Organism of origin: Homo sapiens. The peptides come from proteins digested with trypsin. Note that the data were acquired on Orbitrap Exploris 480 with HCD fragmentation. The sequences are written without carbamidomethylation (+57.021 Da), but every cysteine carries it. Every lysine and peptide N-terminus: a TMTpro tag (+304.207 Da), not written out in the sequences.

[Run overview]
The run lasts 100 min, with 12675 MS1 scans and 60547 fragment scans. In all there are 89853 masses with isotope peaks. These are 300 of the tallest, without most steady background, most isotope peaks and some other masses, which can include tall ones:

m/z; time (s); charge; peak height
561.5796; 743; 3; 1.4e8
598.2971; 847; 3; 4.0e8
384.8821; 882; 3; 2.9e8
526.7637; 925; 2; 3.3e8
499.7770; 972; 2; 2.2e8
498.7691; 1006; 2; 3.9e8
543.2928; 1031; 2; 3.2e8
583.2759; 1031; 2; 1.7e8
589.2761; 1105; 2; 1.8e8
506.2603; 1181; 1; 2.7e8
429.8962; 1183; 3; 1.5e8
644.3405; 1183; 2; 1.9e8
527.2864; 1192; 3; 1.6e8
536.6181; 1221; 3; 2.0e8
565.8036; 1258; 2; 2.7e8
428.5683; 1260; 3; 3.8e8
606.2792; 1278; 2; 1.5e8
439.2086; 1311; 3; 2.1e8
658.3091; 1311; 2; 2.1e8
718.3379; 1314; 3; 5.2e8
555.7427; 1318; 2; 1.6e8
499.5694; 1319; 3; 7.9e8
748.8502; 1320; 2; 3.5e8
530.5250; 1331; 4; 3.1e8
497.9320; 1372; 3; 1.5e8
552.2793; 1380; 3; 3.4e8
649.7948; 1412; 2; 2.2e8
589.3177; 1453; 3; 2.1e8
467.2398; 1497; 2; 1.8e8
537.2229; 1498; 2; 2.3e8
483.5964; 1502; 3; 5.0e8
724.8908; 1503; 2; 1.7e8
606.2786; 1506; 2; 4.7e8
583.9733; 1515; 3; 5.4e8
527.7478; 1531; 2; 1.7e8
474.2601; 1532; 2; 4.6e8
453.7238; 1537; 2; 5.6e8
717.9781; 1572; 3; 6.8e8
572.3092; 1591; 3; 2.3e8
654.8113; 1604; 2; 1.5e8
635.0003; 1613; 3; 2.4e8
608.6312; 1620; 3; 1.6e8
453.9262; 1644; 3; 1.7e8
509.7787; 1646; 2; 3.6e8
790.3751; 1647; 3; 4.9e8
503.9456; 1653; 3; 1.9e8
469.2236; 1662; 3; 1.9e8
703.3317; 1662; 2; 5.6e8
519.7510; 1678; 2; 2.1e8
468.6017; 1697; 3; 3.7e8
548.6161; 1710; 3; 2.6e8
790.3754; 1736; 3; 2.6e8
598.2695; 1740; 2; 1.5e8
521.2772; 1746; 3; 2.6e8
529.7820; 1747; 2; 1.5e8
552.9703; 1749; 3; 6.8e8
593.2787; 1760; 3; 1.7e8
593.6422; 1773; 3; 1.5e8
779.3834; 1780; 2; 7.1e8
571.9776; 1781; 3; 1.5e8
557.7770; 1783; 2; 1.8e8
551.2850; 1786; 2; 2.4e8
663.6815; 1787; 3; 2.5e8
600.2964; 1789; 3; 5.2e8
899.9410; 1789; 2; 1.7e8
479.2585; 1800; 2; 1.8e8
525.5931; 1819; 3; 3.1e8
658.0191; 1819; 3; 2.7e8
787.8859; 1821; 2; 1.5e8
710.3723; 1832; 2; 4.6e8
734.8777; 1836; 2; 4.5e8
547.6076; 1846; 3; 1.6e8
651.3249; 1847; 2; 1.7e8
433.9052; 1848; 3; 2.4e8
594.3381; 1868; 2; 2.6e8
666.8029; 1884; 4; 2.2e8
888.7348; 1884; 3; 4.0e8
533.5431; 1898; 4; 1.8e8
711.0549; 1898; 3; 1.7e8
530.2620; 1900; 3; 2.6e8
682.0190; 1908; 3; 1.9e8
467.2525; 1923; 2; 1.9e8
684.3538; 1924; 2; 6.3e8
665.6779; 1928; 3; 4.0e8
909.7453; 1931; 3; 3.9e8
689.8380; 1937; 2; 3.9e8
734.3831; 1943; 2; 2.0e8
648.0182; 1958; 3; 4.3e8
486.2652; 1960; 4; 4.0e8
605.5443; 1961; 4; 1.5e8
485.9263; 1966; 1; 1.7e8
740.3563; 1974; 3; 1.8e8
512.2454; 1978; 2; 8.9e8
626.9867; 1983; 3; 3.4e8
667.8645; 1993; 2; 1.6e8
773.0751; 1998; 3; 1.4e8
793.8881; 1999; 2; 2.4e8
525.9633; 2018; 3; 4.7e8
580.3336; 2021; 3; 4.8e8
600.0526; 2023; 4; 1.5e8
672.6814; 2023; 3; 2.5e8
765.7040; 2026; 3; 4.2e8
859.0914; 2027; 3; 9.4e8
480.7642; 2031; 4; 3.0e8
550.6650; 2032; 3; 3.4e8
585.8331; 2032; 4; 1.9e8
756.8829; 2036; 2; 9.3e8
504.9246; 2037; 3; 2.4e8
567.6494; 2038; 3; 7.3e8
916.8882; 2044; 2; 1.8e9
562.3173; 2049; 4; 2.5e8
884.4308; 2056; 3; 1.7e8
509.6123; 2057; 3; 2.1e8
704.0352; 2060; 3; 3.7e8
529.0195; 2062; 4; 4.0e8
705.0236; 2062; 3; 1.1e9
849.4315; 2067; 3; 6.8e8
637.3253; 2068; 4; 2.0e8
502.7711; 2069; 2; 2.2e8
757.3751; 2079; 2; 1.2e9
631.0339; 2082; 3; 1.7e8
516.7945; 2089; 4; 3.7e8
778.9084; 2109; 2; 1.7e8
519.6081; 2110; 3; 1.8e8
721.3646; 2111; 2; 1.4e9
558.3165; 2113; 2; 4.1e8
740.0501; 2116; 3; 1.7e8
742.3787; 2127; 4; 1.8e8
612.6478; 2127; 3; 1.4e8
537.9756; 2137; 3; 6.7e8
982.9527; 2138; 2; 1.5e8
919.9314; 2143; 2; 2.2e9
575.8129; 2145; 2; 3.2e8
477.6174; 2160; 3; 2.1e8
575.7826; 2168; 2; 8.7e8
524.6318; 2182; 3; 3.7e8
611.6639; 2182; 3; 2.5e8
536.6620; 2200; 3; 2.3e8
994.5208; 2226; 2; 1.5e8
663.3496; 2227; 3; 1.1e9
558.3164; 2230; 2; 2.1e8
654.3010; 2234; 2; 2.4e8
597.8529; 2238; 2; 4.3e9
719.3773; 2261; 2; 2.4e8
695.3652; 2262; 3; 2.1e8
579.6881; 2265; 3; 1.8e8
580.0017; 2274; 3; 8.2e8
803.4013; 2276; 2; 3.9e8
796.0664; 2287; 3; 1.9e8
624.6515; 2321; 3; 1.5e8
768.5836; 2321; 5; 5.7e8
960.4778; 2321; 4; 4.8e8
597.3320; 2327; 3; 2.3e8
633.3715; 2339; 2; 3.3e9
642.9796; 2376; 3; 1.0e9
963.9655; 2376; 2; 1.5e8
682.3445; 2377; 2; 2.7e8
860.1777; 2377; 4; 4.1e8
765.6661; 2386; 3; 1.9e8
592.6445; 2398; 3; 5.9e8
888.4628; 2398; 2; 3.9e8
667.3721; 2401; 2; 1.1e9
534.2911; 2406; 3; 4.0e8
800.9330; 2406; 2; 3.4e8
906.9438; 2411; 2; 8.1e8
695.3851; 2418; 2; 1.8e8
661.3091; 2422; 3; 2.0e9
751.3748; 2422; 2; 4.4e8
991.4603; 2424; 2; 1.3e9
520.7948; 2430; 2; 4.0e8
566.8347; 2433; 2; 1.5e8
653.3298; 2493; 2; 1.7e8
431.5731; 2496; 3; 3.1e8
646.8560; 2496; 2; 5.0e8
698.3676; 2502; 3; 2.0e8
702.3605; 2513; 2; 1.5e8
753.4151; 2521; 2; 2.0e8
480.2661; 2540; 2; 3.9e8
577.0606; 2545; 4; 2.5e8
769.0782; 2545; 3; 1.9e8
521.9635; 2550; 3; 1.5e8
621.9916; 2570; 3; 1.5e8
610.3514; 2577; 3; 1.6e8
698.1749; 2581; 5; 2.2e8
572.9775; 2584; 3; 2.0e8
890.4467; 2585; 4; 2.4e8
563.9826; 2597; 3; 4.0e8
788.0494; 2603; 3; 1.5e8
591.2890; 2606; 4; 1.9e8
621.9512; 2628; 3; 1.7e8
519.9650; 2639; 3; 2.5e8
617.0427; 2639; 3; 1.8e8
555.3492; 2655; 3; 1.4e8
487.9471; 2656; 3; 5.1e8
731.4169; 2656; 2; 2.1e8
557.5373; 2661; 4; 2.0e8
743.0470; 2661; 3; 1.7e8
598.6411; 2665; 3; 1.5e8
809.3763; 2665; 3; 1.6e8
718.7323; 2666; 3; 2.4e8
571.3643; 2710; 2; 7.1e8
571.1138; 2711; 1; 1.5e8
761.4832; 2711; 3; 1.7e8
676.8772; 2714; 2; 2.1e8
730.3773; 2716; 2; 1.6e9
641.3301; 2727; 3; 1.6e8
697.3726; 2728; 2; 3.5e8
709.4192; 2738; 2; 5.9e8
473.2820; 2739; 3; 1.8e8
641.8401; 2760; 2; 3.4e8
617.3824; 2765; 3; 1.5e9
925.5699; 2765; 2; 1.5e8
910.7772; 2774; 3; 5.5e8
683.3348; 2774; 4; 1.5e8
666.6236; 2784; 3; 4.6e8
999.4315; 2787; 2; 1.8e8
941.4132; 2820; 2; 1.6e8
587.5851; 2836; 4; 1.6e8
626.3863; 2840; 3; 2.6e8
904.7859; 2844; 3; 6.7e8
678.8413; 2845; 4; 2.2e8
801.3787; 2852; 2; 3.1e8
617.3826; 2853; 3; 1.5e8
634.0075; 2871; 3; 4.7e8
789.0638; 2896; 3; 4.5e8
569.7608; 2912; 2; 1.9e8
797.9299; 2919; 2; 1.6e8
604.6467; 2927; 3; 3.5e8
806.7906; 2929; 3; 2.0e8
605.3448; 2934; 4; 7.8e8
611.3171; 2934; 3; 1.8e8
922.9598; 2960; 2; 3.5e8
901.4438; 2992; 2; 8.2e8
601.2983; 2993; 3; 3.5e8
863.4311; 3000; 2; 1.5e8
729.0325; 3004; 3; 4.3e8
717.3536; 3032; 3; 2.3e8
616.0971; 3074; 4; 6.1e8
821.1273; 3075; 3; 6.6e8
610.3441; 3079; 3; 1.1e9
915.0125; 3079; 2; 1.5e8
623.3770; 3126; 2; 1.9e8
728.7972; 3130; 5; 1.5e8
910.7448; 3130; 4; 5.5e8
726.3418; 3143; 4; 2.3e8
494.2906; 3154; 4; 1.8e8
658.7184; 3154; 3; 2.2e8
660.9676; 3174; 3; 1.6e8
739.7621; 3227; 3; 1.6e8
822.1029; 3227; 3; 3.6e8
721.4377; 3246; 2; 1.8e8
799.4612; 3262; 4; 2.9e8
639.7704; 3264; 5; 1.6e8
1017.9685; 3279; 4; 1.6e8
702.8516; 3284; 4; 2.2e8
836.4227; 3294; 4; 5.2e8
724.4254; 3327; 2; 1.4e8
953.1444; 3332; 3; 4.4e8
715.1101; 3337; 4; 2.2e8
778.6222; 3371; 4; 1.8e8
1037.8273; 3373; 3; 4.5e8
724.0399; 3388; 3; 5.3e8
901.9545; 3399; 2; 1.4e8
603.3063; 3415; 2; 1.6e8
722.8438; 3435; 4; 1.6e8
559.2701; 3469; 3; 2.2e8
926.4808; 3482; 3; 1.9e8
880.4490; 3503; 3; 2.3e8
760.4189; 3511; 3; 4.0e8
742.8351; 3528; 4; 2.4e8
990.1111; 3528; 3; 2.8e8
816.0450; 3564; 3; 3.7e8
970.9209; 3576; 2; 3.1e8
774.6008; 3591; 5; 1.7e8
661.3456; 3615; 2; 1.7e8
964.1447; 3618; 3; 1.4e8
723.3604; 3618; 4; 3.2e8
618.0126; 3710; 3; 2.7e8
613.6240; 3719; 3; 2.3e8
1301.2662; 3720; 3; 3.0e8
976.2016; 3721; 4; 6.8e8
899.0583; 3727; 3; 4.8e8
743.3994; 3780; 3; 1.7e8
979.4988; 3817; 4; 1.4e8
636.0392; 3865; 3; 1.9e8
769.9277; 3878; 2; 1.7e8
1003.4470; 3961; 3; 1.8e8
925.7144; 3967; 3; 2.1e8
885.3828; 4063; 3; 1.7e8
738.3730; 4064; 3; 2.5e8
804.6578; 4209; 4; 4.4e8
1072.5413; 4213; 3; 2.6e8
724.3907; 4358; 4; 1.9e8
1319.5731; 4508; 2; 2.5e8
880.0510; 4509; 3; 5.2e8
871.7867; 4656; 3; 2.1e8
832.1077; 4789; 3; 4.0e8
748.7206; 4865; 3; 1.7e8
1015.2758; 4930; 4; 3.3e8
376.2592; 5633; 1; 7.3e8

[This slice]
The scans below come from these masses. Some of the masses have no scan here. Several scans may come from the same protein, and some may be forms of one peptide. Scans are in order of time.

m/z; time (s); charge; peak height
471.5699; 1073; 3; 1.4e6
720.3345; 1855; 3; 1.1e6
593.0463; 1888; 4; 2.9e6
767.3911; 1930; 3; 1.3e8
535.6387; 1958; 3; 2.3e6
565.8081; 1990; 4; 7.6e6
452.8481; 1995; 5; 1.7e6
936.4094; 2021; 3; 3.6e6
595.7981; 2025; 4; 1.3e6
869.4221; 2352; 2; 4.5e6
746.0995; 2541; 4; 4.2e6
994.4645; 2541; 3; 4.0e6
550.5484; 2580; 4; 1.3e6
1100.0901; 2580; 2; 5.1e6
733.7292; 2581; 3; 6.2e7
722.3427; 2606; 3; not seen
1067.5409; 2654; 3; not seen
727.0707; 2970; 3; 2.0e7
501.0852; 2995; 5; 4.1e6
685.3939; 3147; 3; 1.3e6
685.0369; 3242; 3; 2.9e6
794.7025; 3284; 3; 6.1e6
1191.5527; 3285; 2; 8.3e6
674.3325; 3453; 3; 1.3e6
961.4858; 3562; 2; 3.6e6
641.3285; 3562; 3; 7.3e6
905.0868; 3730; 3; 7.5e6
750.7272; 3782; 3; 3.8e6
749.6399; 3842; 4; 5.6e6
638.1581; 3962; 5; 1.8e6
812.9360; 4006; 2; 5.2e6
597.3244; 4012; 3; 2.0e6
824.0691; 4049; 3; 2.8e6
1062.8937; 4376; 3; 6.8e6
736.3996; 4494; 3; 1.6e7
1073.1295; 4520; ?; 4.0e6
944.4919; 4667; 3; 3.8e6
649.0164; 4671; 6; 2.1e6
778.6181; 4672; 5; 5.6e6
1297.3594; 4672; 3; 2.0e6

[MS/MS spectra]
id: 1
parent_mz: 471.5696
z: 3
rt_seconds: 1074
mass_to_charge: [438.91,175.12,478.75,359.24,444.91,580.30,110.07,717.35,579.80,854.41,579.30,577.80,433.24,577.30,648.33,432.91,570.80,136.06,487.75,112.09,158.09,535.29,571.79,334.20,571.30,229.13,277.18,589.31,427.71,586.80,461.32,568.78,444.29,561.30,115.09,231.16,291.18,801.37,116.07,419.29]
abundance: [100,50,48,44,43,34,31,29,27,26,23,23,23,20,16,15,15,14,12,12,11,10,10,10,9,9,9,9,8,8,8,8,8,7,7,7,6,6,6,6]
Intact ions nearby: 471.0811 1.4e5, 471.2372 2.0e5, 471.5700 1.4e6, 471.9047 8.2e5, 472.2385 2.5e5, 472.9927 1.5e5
Peak identities:
175.12 → y1
359.24 → y3
561.30 → y5
648.33 → y6
461.32 → b1
231.16 → b1++
158.09 → y1-NH3
229.13 → y2-NH3
717.35 → y7-H3PO4
854.41 → y8-H3PO4
427.71 → y8-H3PO4++
291.18 → b2-NH3++
334.20 → b3-H3PO4++
478.75 → b6-H3PO4++
535.29 → b7-H3PO4++
570.80 → b8-H3PO4++
438.91 → precursor-H3PO4+++
110.07 → imm. H
112.09 → imm. R-NH3
Potential peptides:
  RHS(ph)SSDLAR (almost certain)
Source protein: Arf-GAP with Rho-GAP domain, ANK repeat and PH domain-containing protein 3 (ARAP3, Q8WWN8)

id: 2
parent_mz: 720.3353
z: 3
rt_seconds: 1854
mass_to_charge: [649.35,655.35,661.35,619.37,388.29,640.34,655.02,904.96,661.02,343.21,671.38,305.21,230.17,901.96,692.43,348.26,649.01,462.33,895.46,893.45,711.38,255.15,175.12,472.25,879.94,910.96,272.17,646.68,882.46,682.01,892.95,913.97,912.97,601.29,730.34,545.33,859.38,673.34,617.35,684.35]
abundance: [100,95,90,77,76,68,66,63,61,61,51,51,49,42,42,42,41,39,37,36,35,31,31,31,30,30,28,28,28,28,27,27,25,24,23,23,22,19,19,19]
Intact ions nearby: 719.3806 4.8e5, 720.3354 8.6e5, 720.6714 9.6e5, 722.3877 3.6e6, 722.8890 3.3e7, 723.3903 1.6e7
Peak identities:
175.12 → y1
272.17 → y2
343.21 → y3
472.25 → y4
601.29 → y5
730.34 → y6
859.38 → y7
255.15 → y2-NH3
305.21 → cleaved tag
Potential peptides:
  KTS(ph)QS(ph)EEEEAPR (more likely than not)
  KT(ph)SQS(ph)EEEEAPR (less likely)
  KT(ph)S(ph)QSEEEEAPR (less likely)
These differ only in where the modification sits.
Source protein: [F-actin]-monooxygenase MICAL3 (MICAL3, Q7RTP6)

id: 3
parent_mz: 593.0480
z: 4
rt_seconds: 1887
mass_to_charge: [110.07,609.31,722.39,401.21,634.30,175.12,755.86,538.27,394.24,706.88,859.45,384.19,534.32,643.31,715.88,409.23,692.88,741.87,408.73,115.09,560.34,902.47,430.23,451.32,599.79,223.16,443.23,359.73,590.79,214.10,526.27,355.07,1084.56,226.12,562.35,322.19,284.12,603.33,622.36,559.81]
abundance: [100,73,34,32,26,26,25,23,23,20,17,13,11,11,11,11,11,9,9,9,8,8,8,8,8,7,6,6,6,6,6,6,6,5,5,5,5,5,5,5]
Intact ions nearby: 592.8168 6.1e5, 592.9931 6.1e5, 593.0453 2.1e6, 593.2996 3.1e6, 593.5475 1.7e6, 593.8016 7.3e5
Peak identities:
175.12 → y1
401.21 → y3
538.27 → y4
609.31 → y5
722.39 → y6
859.45 → y7
430.23 → y7++
1084.56 → y9
562.35 → b3
359.73 → b4++
443.23 → b5++
599.79 → b8++
643.31 → b9++
755.86 → b11++
384.19 → y3-NH3
394.24 → b5-H3PO4++
526.27 → b7-H2O++
590.79 → b8-H2O++
634.30 → b9-H2O++
706.88 → b11-H3PO4++
226.12 → internal PQ
322.19 → internal HIA
110.07 → imm. H
Potential peptides:
  SGLRS(ph)PSESPQHIAHPER (highly likely)
Source protein: Zinc finger FYVE domain-containing protein 26 (ZFYVE26, Q68DK2)

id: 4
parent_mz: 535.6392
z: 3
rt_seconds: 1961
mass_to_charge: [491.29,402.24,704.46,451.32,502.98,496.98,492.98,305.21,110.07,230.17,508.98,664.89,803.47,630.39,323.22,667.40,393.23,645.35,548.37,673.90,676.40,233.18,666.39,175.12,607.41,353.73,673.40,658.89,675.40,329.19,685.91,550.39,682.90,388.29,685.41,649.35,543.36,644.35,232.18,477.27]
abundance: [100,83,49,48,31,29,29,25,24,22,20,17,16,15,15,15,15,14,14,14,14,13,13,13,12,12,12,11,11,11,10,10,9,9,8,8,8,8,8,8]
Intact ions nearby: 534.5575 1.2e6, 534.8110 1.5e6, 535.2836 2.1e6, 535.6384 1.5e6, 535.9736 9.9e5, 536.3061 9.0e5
Peak identities:
451.32 → y1
550.39 → y2
607.41 → y3
704.46 → y4
543.36 → b2-NH3
630.39 → b3-NH3
803.47 → b5-H3PO4
402.24 → b5-H3PO4++
502.98 → precursor-H3PO4+++
305.21 → cleaved tag
Potential peptides:
  RVSSS(ph)PGVK (more likely than not)
  RVSS(ph)SPGVK (less likely)
These differ only in where the modification sits.
Source protein: ETS-related transcription factor Elf-1 (ELF1, P32519)

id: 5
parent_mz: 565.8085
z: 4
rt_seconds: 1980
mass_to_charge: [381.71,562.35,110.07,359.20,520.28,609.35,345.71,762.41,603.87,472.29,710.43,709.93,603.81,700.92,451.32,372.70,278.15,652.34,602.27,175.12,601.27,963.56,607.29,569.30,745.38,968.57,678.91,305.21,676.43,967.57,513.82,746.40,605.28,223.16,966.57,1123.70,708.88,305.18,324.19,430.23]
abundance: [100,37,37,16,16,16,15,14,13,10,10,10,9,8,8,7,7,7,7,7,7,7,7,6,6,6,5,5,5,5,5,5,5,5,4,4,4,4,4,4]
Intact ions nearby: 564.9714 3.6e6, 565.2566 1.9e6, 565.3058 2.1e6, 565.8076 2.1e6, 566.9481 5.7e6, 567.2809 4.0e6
Peak identities:
451.32 → y1
676.43 → y3
513.82 → y6++
1123.70 → y7
562.35 → y7++
324.19 → b3++
762.41 → b4
381.71 → b4++
430.23 → b5++
603.87 → y8-H3PO4++
700.92 → y10-H3PO4++
745.38 → b4-NH3
372.70 → b4-H2O++
520.28 → b7-H3PO4++
305.21 → cleaved tag
Potential peptides:
  RGEDPPT(ph)PPPRPQK (almost certain)
Source protein: RalBP1-associated Eps domain-containing protein 2 (REPS2, Q8NFH8)

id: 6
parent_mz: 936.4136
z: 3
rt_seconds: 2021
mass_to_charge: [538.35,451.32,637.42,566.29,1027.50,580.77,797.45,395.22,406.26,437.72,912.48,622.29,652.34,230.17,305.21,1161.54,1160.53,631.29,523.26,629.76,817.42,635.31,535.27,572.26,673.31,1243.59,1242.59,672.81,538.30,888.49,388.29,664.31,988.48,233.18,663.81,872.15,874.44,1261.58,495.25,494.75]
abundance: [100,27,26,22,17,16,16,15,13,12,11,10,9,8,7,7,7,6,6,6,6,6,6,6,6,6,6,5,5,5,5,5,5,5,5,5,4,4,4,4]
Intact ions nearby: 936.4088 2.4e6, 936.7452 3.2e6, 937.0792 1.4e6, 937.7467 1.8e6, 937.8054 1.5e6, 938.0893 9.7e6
Peak identities: -
Potential peptides: none found

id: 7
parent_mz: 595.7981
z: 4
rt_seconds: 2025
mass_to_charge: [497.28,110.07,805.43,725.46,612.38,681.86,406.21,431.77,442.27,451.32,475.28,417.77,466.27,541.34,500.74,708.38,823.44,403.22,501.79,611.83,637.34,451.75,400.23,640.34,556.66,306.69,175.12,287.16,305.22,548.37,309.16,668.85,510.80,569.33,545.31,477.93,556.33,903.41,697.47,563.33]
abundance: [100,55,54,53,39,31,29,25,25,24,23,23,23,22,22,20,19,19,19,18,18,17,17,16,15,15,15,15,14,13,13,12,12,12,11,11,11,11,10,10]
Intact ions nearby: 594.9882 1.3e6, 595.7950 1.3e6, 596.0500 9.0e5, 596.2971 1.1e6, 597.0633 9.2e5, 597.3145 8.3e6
Peak identities:
175.12 → y1
400.23 → y4
497.28 → y5
903.41 → y9
500.74 → y10++
442.27 → b1
541.34 → b2
612.38 → b3
306.69 → b3++
725.46 → b4
431.77 → b5++
475.28 → b6++
510.80 → b7++
611.83 → b9++
640.34 → b10++
823.44 → b14++
637.34 → y7-H3PO4
708.38 → y8-H3PO4
805.43 → y9-H3PO4
403.22 → y9-H3PO4++
451.75 → y10-H3PO4++
466.27 → b6-H2O++
501.79 → b7-H2O++
545.31 → b8-H2O++
681.86 → b11-H2O++
697.47 → a4
110.07 → imm. H
305.22 → cleaved tag
Potential peptides:
  HVALHSASN(deam)GTPPAGT(ph)PPGAR (highly likely)
Source protein: Zinc finger and BTB domain-containing protein 20 (ZBTB20, Q9HC78)

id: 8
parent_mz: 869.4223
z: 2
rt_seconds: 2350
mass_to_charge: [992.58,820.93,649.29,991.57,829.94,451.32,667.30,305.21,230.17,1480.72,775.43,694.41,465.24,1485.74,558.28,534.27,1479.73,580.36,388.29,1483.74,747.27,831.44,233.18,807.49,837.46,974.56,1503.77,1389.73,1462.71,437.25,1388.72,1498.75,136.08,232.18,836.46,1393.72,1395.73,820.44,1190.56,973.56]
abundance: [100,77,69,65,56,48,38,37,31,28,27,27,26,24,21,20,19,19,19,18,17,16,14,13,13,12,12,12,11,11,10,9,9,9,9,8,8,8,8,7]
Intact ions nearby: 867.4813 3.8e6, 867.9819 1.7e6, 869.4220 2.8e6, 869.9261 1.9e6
Peak identities:
451.32 → y1
580.36 → y2
694.41 → y3
807.49 → y4
991.57 → y6
465.24 → b1
747.27 → b3
973.56 → y6-H2O
534.27 → b2-H3PO4
649.29 → b3-H3PO4
437.25 → a1
305.21 → cleaved tag
Potential peptides:
  CS(ph)DPSLNEK (almost certain)
Source protein: Phosphatidylinositol-3,5-bisphosphate 3-phosphatase MTMR3 (MTMR3, Q13615)

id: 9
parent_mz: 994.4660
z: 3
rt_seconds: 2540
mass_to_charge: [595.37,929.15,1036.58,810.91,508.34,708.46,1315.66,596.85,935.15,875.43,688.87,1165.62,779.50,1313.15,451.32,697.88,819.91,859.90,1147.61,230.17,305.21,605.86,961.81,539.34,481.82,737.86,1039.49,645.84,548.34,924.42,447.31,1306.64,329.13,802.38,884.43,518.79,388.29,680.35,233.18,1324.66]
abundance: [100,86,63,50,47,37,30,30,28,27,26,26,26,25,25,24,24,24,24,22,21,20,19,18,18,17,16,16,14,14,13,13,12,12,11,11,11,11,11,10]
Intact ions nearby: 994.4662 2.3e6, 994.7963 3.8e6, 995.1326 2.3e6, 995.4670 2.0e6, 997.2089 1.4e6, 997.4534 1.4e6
Peak identities:
451.32 → y1
508.34 → y2
595.37 → y3
708.46 → y4
779.50 → y5
1036.58 → y7
518.79 → y7++
1165.62 → y8
447.31 → b2++
645.84 → b5++
1147.61 → y8-H2O
481.82 → b3-H3PO4++
539.34 → b4-H3PO4++
596.85 → b5-H3PO4++
680.35 → b6-H3PO4++
737.86 → b7-H3PO4++
802.38 → b8-H3PO4++
859.90 → b9-H3PO4++
924.42 → b10-H3PO4++
961.81 → precursor-H3PO4+++
329.13 → internal PCA
305.21 → cleaved tag
Potential peptides:
  KRS(ph)DDS(ph)DEDEPCAISGK (almost certain)
Source protein: Rho GTPase-activating protein 7 (DLC1, Q96QB1)

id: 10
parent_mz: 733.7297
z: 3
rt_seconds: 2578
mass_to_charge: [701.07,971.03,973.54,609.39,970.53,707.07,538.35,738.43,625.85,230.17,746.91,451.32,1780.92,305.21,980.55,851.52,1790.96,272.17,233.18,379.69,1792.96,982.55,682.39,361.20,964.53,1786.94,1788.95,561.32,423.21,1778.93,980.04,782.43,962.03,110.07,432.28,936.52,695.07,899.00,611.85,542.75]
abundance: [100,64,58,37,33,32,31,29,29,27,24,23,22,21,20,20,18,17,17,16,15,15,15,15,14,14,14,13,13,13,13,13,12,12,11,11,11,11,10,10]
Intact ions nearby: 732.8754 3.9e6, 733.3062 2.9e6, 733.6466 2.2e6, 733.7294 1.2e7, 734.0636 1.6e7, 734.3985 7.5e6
Peak identities:
451.32 → y1
538.35 → y2
609.39 → y3
738.43 → y4
851.52 → y5
980.55 → y6
432.28 → b3-H3PO4++
561.32 → b5-H3PO4++
625.85 → b6-H3PO4++
682.39 → b7-H3PO4++
746.91 → b8-H3PO4++
782.43 → b9-H3PO4++
701.07 → precursor-H3PO4+++
305.21 → cleaved tag
Potential peptides:
  GKS(ph)EEELEASK (almost certain)
Source protein: [F-actin]-monooxygenase MICAL3 (MICAL3, Q7RTP6)

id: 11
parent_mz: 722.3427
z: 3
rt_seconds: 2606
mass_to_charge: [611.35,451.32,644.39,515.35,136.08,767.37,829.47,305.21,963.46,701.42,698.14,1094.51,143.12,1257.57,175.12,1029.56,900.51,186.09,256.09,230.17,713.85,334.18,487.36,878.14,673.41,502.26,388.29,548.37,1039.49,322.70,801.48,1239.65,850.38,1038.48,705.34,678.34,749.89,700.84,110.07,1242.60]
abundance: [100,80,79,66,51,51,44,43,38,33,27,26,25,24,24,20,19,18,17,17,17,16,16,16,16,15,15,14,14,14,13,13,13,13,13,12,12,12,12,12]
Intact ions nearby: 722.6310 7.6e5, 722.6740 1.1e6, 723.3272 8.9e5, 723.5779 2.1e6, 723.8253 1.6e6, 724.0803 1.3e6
Peak identities:
451.32 → y1
611.35 → y2
515.35 → b2
644.39 → b3
701.42 → b4
829.47 → b5
900.51 → b6
1029.56 → b7
1038.48 → y7-H3PO4
487.36 → a2
801.48 → a5
186.09 → internal GQ
305.21 → cleaved tag
1039.49 → y7-H3PO4 M+1
Potential peptides:
  PLEGQAEGDS(ph)GECK (almost certain)
Source protein: Nuclear pore complex protein Nup50 (NUP50, Q9UKX7)

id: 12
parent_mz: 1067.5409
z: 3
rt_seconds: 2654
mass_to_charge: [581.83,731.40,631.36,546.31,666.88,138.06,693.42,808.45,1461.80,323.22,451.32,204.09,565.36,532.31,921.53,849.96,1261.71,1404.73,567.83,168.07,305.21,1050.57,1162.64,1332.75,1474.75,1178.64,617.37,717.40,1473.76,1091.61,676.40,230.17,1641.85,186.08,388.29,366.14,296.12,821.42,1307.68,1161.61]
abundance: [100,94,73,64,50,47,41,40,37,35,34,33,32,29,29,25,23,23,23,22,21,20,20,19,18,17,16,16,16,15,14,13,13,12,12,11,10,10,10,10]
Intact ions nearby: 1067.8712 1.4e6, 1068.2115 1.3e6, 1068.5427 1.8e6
Peak identities:
451.32 → y1
1050.57 → y6
1473.76 → b10-H2O
1474.75 → b10-NH3
305.21 → cleaved tag
Potential peptides:
  ECTQGVQREVSMVEGRVSHM(ox)EK (less likely)
  GSSLDILS(ph)SLNSPALFGDQDTVM(ox)K as its M+1 isotope (less likely)

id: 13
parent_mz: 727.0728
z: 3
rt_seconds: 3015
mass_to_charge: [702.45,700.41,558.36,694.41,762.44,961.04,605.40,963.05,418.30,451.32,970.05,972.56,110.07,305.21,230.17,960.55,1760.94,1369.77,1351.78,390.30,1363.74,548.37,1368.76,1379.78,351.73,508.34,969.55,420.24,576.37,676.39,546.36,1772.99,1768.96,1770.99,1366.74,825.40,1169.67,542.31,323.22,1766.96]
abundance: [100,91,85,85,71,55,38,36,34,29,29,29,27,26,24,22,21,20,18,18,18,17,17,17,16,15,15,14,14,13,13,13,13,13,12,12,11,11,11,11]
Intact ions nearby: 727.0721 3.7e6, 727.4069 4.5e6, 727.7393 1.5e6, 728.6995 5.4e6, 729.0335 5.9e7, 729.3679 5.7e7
Peak identities:
451.32 → y1
508.34 → y2
605.40 → y3
702.45 → y4
351.73 → y4++
1169.67 → y8
762.44 → y11++
418.30 → b1
558.36 → b3-H3PO4
1379.78 → b10-H3PO4
390.30 → a1
694.41 → precursor-H3PO4+++
305.21 → cleaved tag
Potential peptides:
  IGT(ph)PTRPCPLPPGK (highly likely)
Source protein: Epidermal growth factor receptor substrate 15 (EPS15, P42566)

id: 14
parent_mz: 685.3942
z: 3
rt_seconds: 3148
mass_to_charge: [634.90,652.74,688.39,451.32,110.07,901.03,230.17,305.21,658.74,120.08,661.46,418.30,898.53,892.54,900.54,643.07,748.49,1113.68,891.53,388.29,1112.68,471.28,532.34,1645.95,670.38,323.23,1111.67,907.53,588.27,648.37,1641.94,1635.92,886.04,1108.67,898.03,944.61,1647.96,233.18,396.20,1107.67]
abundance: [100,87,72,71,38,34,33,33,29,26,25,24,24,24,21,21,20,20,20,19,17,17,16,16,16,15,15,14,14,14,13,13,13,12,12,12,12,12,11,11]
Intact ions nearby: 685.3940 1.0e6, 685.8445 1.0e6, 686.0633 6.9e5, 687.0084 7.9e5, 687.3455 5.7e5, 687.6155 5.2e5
Peak identities:
451.32 → y1
661.46 → y3
748.49 → y4
944.61 → y6
634.90 → y9++
418.30 → b1
532.34 → b2
688.39 → b4-H3PO4
471.28 → b6-H3PO4++
648.37 → b10-H3PO4++
652.74 → precursor-H3PO4+++
305.21 → cleaved tag
Potential peptides:
  LNSS(ph)PRAPVSPLK (almost certain)
Source protein: Ribosomal protein S6 kinase beta-2 (RPS6KB2, Q9UBS0)

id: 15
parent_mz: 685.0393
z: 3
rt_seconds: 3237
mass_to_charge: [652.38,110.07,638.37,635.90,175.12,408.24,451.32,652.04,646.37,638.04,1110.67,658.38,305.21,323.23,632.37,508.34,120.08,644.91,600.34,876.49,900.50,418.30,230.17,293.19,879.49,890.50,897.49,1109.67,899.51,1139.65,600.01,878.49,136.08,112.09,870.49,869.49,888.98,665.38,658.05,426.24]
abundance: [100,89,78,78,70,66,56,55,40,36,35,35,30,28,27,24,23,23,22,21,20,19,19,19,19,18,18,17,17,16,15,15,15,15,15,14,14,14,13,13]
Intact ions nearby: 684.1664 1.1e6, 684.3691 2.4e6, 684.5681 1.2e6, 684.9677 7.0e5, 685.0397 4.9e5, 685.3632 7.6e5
Peak identities:
175.12 → y1
1139.65 → y10
408.24 → b5-H3PO4++
890.50 → b14-H3PO4++
652.04 → precursor-H3PO4+++
112.09 → imm. R-NH3
305.21 → cleaved tag
652.38 → precursor-H3PO4+++ M+1
Potential peptides:
  DRLGS(ph)PLAVDEALRR as its M+1 isotope (about even)
Source protein: [F-actin]-monooxygenase MICAL3 (MICAL3, Q7RTP6), if the peptide is right

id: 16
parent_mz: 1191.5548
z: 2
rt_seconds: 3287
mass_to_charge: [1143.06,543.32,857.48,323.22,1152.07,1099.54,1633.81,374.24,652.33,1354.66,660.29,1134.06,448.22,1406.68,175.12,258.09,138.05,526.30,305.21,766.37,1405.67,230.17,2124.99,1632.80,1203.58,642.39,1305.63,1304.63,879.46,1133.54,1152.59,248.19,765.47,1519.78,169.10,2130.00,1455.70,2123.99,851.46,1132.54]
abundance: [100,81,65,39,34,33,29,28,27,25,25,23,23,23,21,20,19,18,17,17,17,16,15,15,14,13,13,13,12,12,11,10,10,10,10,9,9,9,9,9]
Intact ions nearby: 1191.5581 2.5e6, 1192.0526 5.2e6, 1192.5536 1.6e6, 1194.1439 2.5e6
Peak identities:
175.12 → y1
543.32 → y5
642.39 → y6
857.48 → y8
1132.54 → y10
1203.58 → y11
1304.63 → y12
1405.67 → y13
1632.80 → y15
526.30 → y5-NH3
652.33 → b3-H3PO4
766.37 → b4-H3PO4
879.46 → b5-H3PO4
1152.59 → b8-H3PO4
305.21 → cleaved tag
1133.54 → y10 M+1
1305.63 → y12 M+1
1406.68 → y13 M+1
1633.81 → y15 M+1
Potential peptides:
  S(ph)YDNLTTACDNTVPLASR (almost certain)
Source protein: Phosphatidylinositol-3,5-bisphosphate 3-phosphatase MTMR3 (MTMR3, Q13615)

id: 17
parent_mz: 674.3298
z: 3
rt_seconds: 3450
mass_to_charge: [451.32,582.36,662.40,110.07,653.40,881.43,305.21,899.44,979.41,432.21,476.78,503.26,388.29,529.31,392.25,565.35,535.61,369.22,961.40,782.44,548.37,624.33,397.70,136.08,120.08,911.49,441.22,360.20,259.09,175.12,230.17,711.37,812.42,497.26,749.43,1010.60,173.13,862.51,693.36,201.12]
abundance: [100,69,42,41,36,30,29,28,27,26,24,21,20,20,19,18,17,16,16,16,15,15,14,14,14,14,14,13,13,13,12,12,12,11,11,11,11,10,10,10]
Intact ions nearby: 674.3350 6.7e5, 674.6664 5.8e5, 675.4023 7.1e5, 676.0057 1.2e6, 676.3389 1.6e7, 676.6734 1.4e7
Peak identities:
451.32 → y1
582.36 → y2
653.40 → y3
782.44 → y4
911.49 → y5
392.25 → b1
624.33 → b3-H3PO4
711.37 → b4-H3PO4
812.42 → b5-H3PO4
899.44 → b6-H3PO4
979.41 → b6-H2O
173.13 → internal SI-CO
201.12 → internal SI
259.09 → internal EE
136.08 → imm. Y
305.21 → cleaved tag
Potential peptides:
  SYS(ph)STSIEEAMK (more likely than not)
  SYSS(ph)TSIEEAMK (less likely)
These differ only in where the modification sits.
Source protein: RalBP1-associated Eps domain-containing protein 2 (REPS2, Q8NFH8)

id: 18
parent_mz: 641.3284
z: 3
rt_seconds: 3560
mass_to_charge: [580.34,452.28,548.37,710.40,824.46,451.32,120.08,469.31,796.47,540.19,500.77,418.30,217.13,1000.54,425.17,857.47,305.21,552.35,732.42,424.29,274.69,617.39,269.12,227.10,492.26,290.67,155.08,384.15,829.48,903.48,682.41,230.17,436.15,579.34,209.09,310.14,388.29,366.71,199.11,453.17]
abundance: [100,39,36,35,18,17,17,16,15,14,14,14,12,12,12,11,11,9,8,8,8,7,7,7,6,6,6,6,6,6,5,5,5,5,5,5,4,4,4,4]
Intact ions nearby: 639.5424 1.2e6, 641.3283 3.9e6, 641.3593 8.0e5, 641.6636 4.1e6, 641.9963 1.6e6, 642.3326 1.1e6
Peak identities:
451.32 → y1
548.37 → y2
274.69 → y2++
452.28 → b1
580.34 → b2
824.46 → b4
617.39 → y3-H3PO4
732.42 → y4-H3PO4
366.71 → y4-H3PO4++
903.48 → y6-H3PO4
1000.54 → y7-H3PO4
500.77 → y7-H3PO4++
424.29 → a1
552.35 → a2
796.47 → a4
155.08 → internal PG
269.12 → internal PGN
384.15 → internal PGND
120.08 → imm. F
305.21 → cleaved tag
Potential peptides:
  FQPFPGNDS(ph)PK (almost certain)
Source protein: Epidermal growth factor receptor substrate 15 (EPS15, P42566)

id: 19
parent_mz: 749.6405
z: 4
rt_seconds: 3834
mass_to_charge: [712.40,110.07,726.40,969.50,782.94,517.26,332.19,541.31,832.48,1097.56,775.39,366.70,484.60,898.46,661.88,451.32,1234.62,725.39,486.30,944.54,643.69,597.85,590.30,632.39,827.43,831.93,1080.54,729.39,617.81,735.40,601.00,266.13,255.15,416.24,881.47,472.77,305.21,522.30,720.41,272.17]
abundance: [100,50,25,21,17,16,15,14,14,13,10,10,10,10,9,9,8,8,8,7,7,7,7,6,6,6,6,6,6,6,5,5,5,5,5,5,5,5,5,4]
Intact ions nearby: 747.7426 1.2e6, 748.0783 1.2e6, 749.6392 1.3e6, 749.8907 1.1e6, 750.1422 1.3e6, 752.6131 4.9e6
Peak identities:
272.17 → y2
486.30 → y4
712.40 → y6
827.43 → y7
898.46 → y8
969.50 → y9
1097.56 → y10
1234.62 → y11
617.81 → y11++
332.19 → b3++
590.30 → b7++
775.39 → b10++
517.26 → b10+++
831.93 → b11++
881.47 → b12++
255.15 → y2-NH3
1080.54 → y10-NH3
366.70 → b4-H3PO4++
416.24 → b5-H3PO4++
944.54 → b6-H3PO4
472.77 → b6-H3PO4++
541.31 → b7-H3PO4++
597.85 → b8-H3PO4++
661.88 → b9-H3PO4++
726.40 → b10-H3PO4++
782.94 → b11-H3PO4++
832.48 → b12-H3PO4++
266.13 → internal HQ
110.07 → imm. H
305.21 → cleaved tag
Potential peptides:
  RSDS(ph)VIHLQEIVHQAADPETLPR (highly likely)
  RS(ph)DSVIHLQEIVHQAADPETLPR (less likely)
These differ only in where the modification sits.
Source protein: Zinc finger FYVE domain-containing protein 26 (ZFYVE26, Q68DK2)

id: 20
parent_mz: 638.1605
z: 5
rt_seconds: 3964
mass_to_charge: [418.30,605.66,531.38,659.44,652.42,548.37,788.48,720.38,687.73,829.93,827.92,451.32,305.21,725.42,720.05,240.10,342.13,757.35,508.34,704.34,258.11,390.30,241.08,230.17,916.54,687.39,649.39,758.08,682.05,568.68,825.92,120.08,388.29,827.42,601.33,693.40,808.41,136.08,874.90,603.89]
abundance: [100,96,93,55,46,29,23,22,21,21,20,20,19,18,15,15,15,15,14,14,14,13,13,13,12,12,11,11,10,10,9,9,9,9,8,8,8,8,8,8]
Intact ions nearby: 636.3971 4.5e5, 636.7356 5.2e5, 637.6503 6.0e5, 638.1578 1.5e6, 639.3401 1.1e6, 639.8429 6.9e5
Peak identities:
451.32 → y1
548.37 → y2
603.89 → y5++
652.42 → y6++
720.05 → y13+++
418.30 → b1
531.38 → b2
659.44 → b3
788.48 → b4
916.54 → b5
390.30 → a1
240.10 → internal QE-H2O
258.11 → internal QE
305.21 → cleaved tag
720.38 → y13+++ M+1
Potential peptides:
  LLQEQLDEISSRS(ph)PPEKPK (more likely than not)
  LLQEQLDEIS(ph)SRSPPEKPK (less likely)
  LLQEQLDEISS(ph)RSPPEKPK (less likely)
These differ only in where the modification sits.
Source protein: Zinc finger FYVE domain-containing protein 26 (ZFYVE26, Q68DK2)

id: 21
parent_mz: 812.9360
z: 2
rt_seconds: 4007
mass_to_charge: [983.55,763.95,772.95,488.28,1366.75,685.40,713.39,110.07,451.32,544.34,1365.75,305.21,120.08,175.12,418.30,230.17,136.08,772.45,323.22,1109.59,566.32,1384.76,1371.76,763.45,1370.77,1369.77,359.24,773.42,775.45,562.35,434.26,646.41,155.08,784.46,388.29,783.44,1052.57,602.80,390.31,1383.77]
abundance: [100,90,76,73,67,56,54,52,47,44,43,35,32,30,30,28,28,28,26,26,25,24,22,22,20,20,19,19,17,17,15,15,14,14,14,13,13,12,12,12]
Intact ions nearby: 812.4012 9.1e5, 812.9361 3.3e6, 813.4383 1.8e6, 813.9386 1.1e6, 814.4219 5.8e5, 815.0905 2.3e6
Peak identities:
175.12 → y1
359.24 → y3
488.28 → y4
773.42 → y7
983.55 → y9
418.30 → b1
1052.57 → y10-H3PO4
1109.59 → y11-H3PO4
544.34 → b3-H3PO4
390.31 → a1
763.95 → precursor-H3PO4++
305.21 → cleaved tag
Potential peptides:
  LGS(ph)PLAVDEALR (almost certain)
Source protein: [F-actin]-monooxygenase MICAL3 (MICAL3, Q7RTP6)

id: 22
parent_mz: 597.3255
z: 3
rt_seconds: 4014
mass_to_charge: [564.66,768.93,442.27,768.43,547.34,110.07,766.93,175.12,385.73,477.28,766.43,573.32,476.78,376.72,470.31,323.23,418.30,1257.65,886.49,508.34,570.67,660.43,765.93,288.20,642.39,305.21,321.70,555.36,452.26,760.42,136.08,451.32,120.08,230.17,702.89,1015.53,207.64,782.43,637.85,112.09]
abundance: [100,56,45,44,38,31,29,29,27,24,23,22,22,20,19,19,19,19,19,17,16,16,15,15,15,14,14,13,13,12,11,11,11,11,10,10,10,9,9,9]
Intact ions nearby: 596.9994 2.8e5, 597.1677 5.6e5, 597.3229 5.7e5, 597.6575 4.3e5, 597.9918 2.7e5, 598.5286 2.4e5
Peak identities:
175.12 → y1
288.20 → y2
418.30 → b1
547.34 → b2
660.43 → b3
470.31 → y4-H3PO4
452.26 → y7-H3PO4++
573.32 → y9-H3PO4++
637.85 → y10-H3PO4++
702.89 → b9-H3PO4++
564.66 → precursor-H3PO4+++
112.09 → imm. R-NH3
136.08 → imm. Y
305.21 → cleaved tag
Potential peptides:
  IELENYRLS(ph)LR (highly likely)
Source protein: [F-actin]-monooxygenase MICAL3 (MICAL3, Q7RTP6)

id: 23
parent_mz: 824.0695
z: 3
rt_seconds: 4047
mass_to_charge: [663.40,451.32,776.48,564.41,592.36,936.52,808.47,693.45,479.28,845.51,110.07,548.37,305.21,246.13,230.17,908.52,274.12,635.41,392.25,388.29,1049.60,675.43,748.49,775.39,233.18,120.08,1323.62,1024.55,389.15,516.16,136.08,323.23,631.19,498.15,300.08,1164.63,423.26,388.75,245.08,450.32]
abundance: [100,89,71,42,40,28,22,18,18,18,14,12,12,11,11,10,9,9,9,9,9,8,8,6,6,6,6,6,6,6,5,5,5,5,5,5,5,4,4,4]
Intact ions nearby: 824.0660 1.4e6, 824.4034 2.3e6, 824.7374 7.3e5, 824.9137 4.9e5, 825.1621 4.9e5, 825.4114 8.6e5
Peak identities:
451.32 → y1
564.41 → y2
693.45 → y3
808.47 → y4
1024.55 → y6
392.25 → b1
479.28 → b2
592.36 → b3
663.40 → b4
776.48 → b5
936.52 → b6
1049.60 → b7
1164.63 → b8
675.43 → y3-H2O
1323.62 → y9-H3PO4
635.41 → a4
748.49 → a5
908.52 → a6
245.08 → internal ED
246.13 → internal LC-CO
274.12 → internal LC
389.15 → internal CLD
305.21 → cleaved tag
Potential peptides:
  SSLALCLDS(ph)DSEDELK (highly likely)
  SSLALCLDSDS(ph)EDELK (less likely)
These differ only in where the modification sits.
Source protein: Ubiquitin carboxyl-terminal hydrolase 37 (USP37, Q86T82)

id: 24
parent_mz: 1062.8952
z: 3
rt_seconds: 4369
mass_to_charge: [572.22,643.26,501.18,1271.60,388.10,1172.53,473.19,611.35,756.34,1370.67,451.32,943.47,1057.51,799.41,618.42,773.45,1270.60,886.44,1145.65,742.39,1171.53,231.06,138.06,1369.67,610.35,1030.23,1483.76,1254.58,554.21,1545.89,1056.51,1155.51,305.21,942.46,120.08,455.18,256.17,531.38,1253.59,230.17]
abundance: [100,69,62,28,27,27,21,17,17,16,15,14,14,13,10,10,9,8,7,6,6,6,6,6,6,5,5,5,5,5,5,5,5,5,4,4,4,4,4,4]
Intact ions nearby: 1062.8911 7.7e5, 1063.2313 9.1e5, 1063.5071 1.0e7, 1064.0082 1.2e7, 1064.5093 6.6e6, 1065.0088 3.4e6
Peak identities:
1545.89 → y12
773.45 → y12++
305.21 → cleaved tag
Potential peptides:
  SLELS(ph)SLAGPGEDPLSADSLGKPTR as its M+1 isotope (less likely)
  S(ph)LELSSLAGPGEDPLSADSLGKPTR as its M+1 isotope (less likely)
  SLELSS(ph)LAGPGEDPLSADSLGKPTR as its M+1 isotope (less likely)
These differ only in where the modification sits.
Source protein: Phosphatidylinositol-3,5-bisphosphate 3-phosphatase MTMR3 (MTMR3, Q13615), if the peptide is right

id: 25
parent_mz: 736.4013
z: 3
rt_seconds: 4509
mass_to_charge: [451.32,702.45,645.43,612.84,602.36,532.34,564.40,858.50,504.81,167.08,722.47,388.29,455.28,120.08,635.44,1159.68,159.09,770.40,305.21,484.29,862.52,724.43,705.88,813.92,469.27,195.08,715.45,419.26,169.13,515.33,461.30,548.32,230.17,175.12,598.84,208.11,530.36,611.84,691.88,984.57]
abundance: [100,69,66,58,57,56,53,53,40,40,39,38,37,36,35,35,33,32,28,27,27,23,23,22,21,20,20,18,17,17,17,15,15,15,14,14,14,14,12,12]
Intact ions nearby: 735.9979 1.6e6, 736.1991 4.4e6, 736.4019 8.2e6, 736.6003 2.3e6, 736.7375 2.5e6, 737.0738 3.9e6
Peak identities:
451.32 → y1
564.40 → y2
635.44 → y3
722.47 → y4
984.57 → y6
419.26 → b1
532.34 → b2
645.43 → b3
702.45 → b4
858.50 → b6-H3PO4
120.08 → imm. F
305.21 → cleaved tag
Potential peptides:
  NIIGSS(ph)PVADFSAIK (more likely than not)
  NIIGS(ph)SPVADFSAIK (less likely)
These differ only in where the modification sits.
Source protein: Epidermal growth factor receptor substrate 15 (EPS15, P42566)

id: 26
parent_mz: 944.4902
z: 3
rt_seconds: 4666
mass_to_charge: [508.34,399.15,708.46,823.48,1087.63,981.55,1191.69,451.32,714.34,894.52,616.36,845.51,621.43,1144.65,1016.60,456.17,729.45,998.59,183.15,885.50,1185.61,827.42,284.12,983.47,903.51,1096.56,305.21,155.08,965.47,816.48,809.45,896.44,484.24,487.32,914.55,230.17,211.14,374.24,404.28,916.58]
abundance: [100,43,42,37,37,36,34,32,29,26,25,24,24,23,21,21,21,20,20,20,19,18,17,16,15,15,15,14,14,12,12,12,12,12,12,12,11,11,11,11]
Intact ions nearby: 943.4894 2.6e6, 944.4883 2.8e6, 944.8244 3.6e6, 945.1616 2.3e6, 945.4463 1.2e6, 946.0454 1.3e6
Peak identities:
451.32 → y1
508.34 → y2
621.43 → y3
708.46 → y4
823.48 → y5
894.52 → y6
981.55 → y7
1191.69 → y9
714.34 → b3
827.42 → b4
1185.61 → b8
487.32 → b2-H3PO4
616.36 → b3-H3PO4
729.45 → b4-H3PO4
816.48 → b5-H3PO4
896.44 → b5-H2O
903.51 → b6-H3PO4
983.47 → b6-H2O
1016.60 → b7-H3PO4
1096.56 → b7-H2O
1087.63 → b8-H3PO4
1144.65 → b9-H3PO4
155.08 → internal GP
183.15 → internal PL-CO
211.14 → internal PL
284.12 → internal PGE
399.15 → internal PGED
484.24 → internal PLSAD
305.21 → cleaved tag
Potential peptides:
  S(ph)LELSSLAGPGEDPLSADSLGK (almost certain)
Source protein: Phosphatidylinositol-3,5-bisphosphate 3-phosphatase MTMR3 (MTMR3, Q13615)

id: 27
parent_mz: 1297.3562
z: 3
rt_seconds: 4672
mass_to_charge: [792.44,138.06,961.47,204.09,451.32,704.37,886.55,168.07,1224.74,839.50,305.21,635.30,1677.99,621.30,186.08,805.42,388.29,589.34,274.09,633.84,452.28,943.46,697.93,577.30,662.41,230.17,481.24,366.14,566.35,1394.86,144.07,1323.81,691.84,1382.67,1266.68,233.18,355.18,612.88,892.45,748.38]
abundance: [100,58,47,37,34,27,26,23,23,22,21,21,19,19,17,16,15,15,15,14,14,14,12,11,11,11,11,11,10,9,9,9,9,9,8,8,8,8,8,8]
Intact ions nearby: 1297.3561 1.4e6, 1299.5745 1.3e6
Peak identities:
451.32 → y1
566.35 → y2
792.44 → y4
1224.74 → y5
612.88 → y5++
1323.81 → y6
662.41 → y6++
697.93 → y7++
1677.99 → y9
839.50 → y9++
452.28 → b1
589.34 → b2
704.37 → b3
805.42 → b4
892.45 → b5
635.30 → b8++
1382.67 → b9
691.84 → b9++
748.38 → b10++
961.47 → b6-H3PO4
481.24 → b6-H3PO4++
355.18 → internal PWA
886.55 → internal PWAVK
305.21 → cleaved tag
Potential peptides:
  FHDTSS(ph)PLLISGTSAAELPWAVKPEDK as its M+1 isotope (almost certain)
Source protein: Epidermal growth factor receptor substrate 15 (EPS15, P42566)

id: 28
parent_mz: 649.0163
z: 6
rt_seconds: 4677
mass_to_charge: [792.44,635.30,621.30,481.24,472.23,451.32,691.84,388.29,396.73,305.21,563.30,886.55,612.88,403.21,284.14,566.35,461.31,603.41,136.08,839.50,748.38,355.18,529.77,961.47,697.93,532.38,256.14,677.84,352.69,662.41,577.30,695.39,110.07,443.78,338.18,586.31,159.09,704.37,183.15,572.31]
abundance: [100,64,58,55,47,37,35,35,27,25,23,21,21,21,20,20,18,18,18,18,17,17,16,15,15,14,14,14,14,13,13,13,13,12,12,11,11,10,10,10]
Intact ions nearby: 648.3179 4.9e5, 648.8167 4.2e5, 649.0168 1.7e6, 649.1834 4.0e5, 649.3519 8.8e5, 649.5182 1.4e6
Peak identities:
451.32 → y1
566.35 → y2
695.39 → y3
792.44 → y4
396.73 → y4++
612.88 → y5++
662.41 → y6++
697.93 → y7++
839.50 → y9++
704.37 → b3
352.69 → b3++
403.21 → b4++
635.30 → b8++
691.84 → b9++
748.38 → b10++
961.47 → b6-H3PO4
481.24 → b6-H3PO4++
529.77 → b7-H3PO4++
586.31 → b8-H3PO4++
256.14 → internal PW-CO
284.14 → internal PW
355.18 → internal PWA
532.38 → internal VK
603.41 → internal AVK
886.55 → internal PWAVK
110.07 → imm. H
159.09 → imm. W
305.21 → cleaved tag
Potential peptides:
  FHDTSS(ph)PLLISGTSAAELPWAVKPEDK (more likely than not)
  FHDTS(ph)SPLLISGTSAAELPWAVKPEDK (less likely)
These differ only in where the modification sits.
Source protein: Epidermal growth factor receptor substrate 15 (EPS15, P42566)

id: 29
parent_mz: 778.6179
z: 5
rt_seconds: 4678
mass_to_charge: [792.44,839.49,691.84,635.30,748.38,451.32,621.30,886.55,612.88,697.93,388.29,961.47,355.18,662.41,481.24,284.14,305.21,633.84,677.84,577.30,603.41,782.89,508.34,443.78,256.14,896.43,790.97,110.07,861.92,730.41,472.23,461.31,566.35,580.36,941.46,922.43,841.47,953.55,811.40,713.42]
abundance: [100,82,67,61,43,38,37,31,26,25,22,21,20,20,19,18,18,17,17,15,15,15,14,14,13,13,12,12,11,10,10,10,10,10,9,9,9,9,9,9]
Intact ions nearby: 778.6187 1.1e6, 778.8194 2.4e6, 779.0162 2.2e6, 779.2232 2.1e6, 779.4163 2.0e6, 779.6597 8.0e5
Peak identities:
451.32 → y1
566.35 → y2
792.44 → y4
612.88 → y5++
662.41 → y6++
697.93 → y7++
790.97 → y8++
839.49 → y9++
635.30 → b8++
691.84 → b9++
748.38 → b10++
961.47 → b6-H3PO4
481.24 → b6-H3PO4++
782.89 → b11-H2O++
811.40 → b12-H2O++
861.92 → b13-H2O++
256.14 → internal PW-CO
284.14 → internal PW
355.18 → internal PWA
603.41 → internal AVK
886.55 → internal PWAVK
110.07 → imm. H
305.21 → cleaved tag
Potential peptides:
  FHDTSS(ph)PLLISGTSAAELPWAVKPEDK (about even)
  FHDTS(ph)SPLLISGTSAAELPWAVKPEDK (less likely)
  FHDT(ph)SSPLLISGTSAAELPWAVKPEDK (less likely)
These differ only in where the modification sits.
Source protein: Epidermal growth factor receptor substrate 15 (EPS15, P42566)

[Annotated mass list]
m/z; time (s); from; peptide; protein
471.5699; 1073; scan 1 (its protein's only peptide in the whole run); RHS(ph)SSDLAR; ARAP3 (rests on one peptide)
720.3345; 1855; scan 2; KTS(ph)QS(ph)EEEEAPR (site uncertain); MICAL3
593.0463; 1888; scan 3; SGLRS(ph)PSESPQHIAHPER; ZFYVE26
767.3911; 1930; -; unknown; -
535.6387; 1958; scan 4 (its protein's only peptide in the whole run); RVSSS(ph)PGVK (site uncertain); ELF1 (rests on one peptide)
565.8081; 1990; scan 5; RGEDPPT(ph)PPPRPQK; REPS2
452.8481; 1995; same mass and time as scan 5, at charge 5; RGEDPPT(ph)PPPRPQK; REPS2
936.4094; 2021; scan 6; unknown; -
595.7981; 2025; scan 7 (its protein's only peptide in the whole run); HVALHSASN(deam)GTPPAGT(ph)PPGAR; ZBTB20 (rests on one peptide)
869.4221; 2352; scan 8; CS(ph)DPSLNEK; MTMR3
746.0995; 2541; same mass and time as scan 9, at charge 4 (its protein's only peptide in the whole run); KRS(ph)DDS(ph)DEDEPCAISGK; DLC1 (rests on one peptide)
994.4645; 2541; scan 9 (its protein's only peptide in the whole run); KRS(ph)DDS(ph)DEDEPCAISGK; DLC1 (rests on one peptide)
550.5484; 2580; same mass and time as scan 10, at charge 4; GKS(ph)EEELEASK; MICAL3
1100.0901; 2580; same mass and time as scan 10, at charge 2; GKS(ph)EEELEASK; MICAL3
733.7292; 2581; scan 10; GKS(ph)EEELEASK; MICAL3
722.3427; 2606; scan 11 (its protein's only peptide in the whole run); PLEGQAEGDS(ph)GECK; NUP50 (rests on one peptide)
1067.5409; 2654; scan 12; ECTQGVQREVSMVEGRVSHM(ox)EK (only a guess); -
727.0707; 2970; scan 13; IGT(ph)PTRPCPLPPGK; EPS15
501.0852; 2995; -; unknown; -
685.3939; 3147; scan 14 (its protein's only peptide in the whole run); LNSS(ph)PRAPVSPLK; RPS6KB2 (rests on one peptide)
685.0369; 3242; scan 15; DRLGS(ph)PLAVDEALRR as its M+1 isotope (uncertain); MICAL3, if the peptide is right
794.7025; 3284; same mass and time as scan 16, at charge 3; S(ph)YDNLTTACDNTVPLASR; MTMR3
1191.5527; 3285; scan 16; S(ph)YDNLTTACDNTVPLASR; MTMR3
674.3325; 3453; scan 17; SYS(ph)STSIEEAMK (site uncertain); REPS2
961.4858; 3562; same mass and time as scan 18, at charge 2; FQPFPGNDS(ph)PK; EPS15
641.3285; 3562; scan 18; FQPFPGNDS(ph)PK; EPS15
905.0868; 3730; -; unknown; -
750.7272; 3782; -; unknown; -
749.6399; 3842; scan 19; RSDS(ph)VIHLQEIVHQAADPETLPR (site uncertain); ZFYVE26
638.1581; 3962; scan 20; LLQEQLDEISSRS(ph)PPEKPK (site uncertain); ZFYVE26
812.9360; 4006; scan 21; LGS(ph)PLAVDEALR; MICAL3
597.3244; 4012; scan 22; IELENYRLS(ph)LR; MICAL3
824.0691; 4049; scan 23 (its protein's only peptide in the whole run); SSLALCLDS(ph)DSEDELK (site uncertain); USP37 (rests on one peptide)
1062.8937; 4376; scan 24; SLELS(ph)SLAGPGEDPLSADSLGKPTR as its M+1 isotope (only a guess); MTMR3, if the peptide is right
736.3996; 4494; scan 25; NIIGSS(ph)PVADFSAIK (site uncertain); EPS15
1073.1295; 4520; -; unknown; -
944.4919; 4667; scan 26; S(ph)LELSSLAGPGEDPLSADSLGK; MTMR3
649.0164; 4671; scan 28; FHDTSS(ph)PLLISGTSAAELPWAVKPEDK (site uncertain); EPS15
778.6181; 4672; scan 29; FHDTSS(ph)PLLISGTSAAELPWAVKPEDK (site uncertain); EPS15
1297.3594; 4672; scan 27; FHDTSS(ph)PLLISGTSAAELPWAVKPEDK as its M+1 isotope; EPS15

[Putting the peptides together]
- Scans 2, 10, 21 and 22: 4 peptides of [F-actin]-monooxygenase MICAL3 (MICAL3, Q7RTP6). These scans cover residues 683-694, 891-901, 975-985 and 1308-1319 of its 2002 residues. Scan 15 may belong here too.
- Scans 3, 19 and 20: 3 peptides of Zinc finger FYVE domain-containing protein 26 (ZFYVE26, Q68DK2). These scans cover residues 611-628, 691-709 and 1739-1761 of its 2539 residues.
- Scans 5 and 17: 2 peptides of RalBP1-associated Eps domain-containing protein 2 (REPS2, Q8NFH8). These scans cover residues 461-486 of its 660 residues.
- Scans 8, 16 and 26: 3 peptides of Phosphatidylinositol-3,5-bisphosphate 3-phosphatase MTMR3 (MTMR3, Q13615). These scans cover residues 613-630, 632-640 and 647-668 of its 1198 residues. Scan 24 may belong here too.
- Scans 13, 18, 25, 27, 28 and 29: 4 peptides of Epidermal growth factor receptor substrate 15 (EPS15, P42566). These scans cover residues 103-129, 319-333, 775-788 and 806-816 of its 896 residues.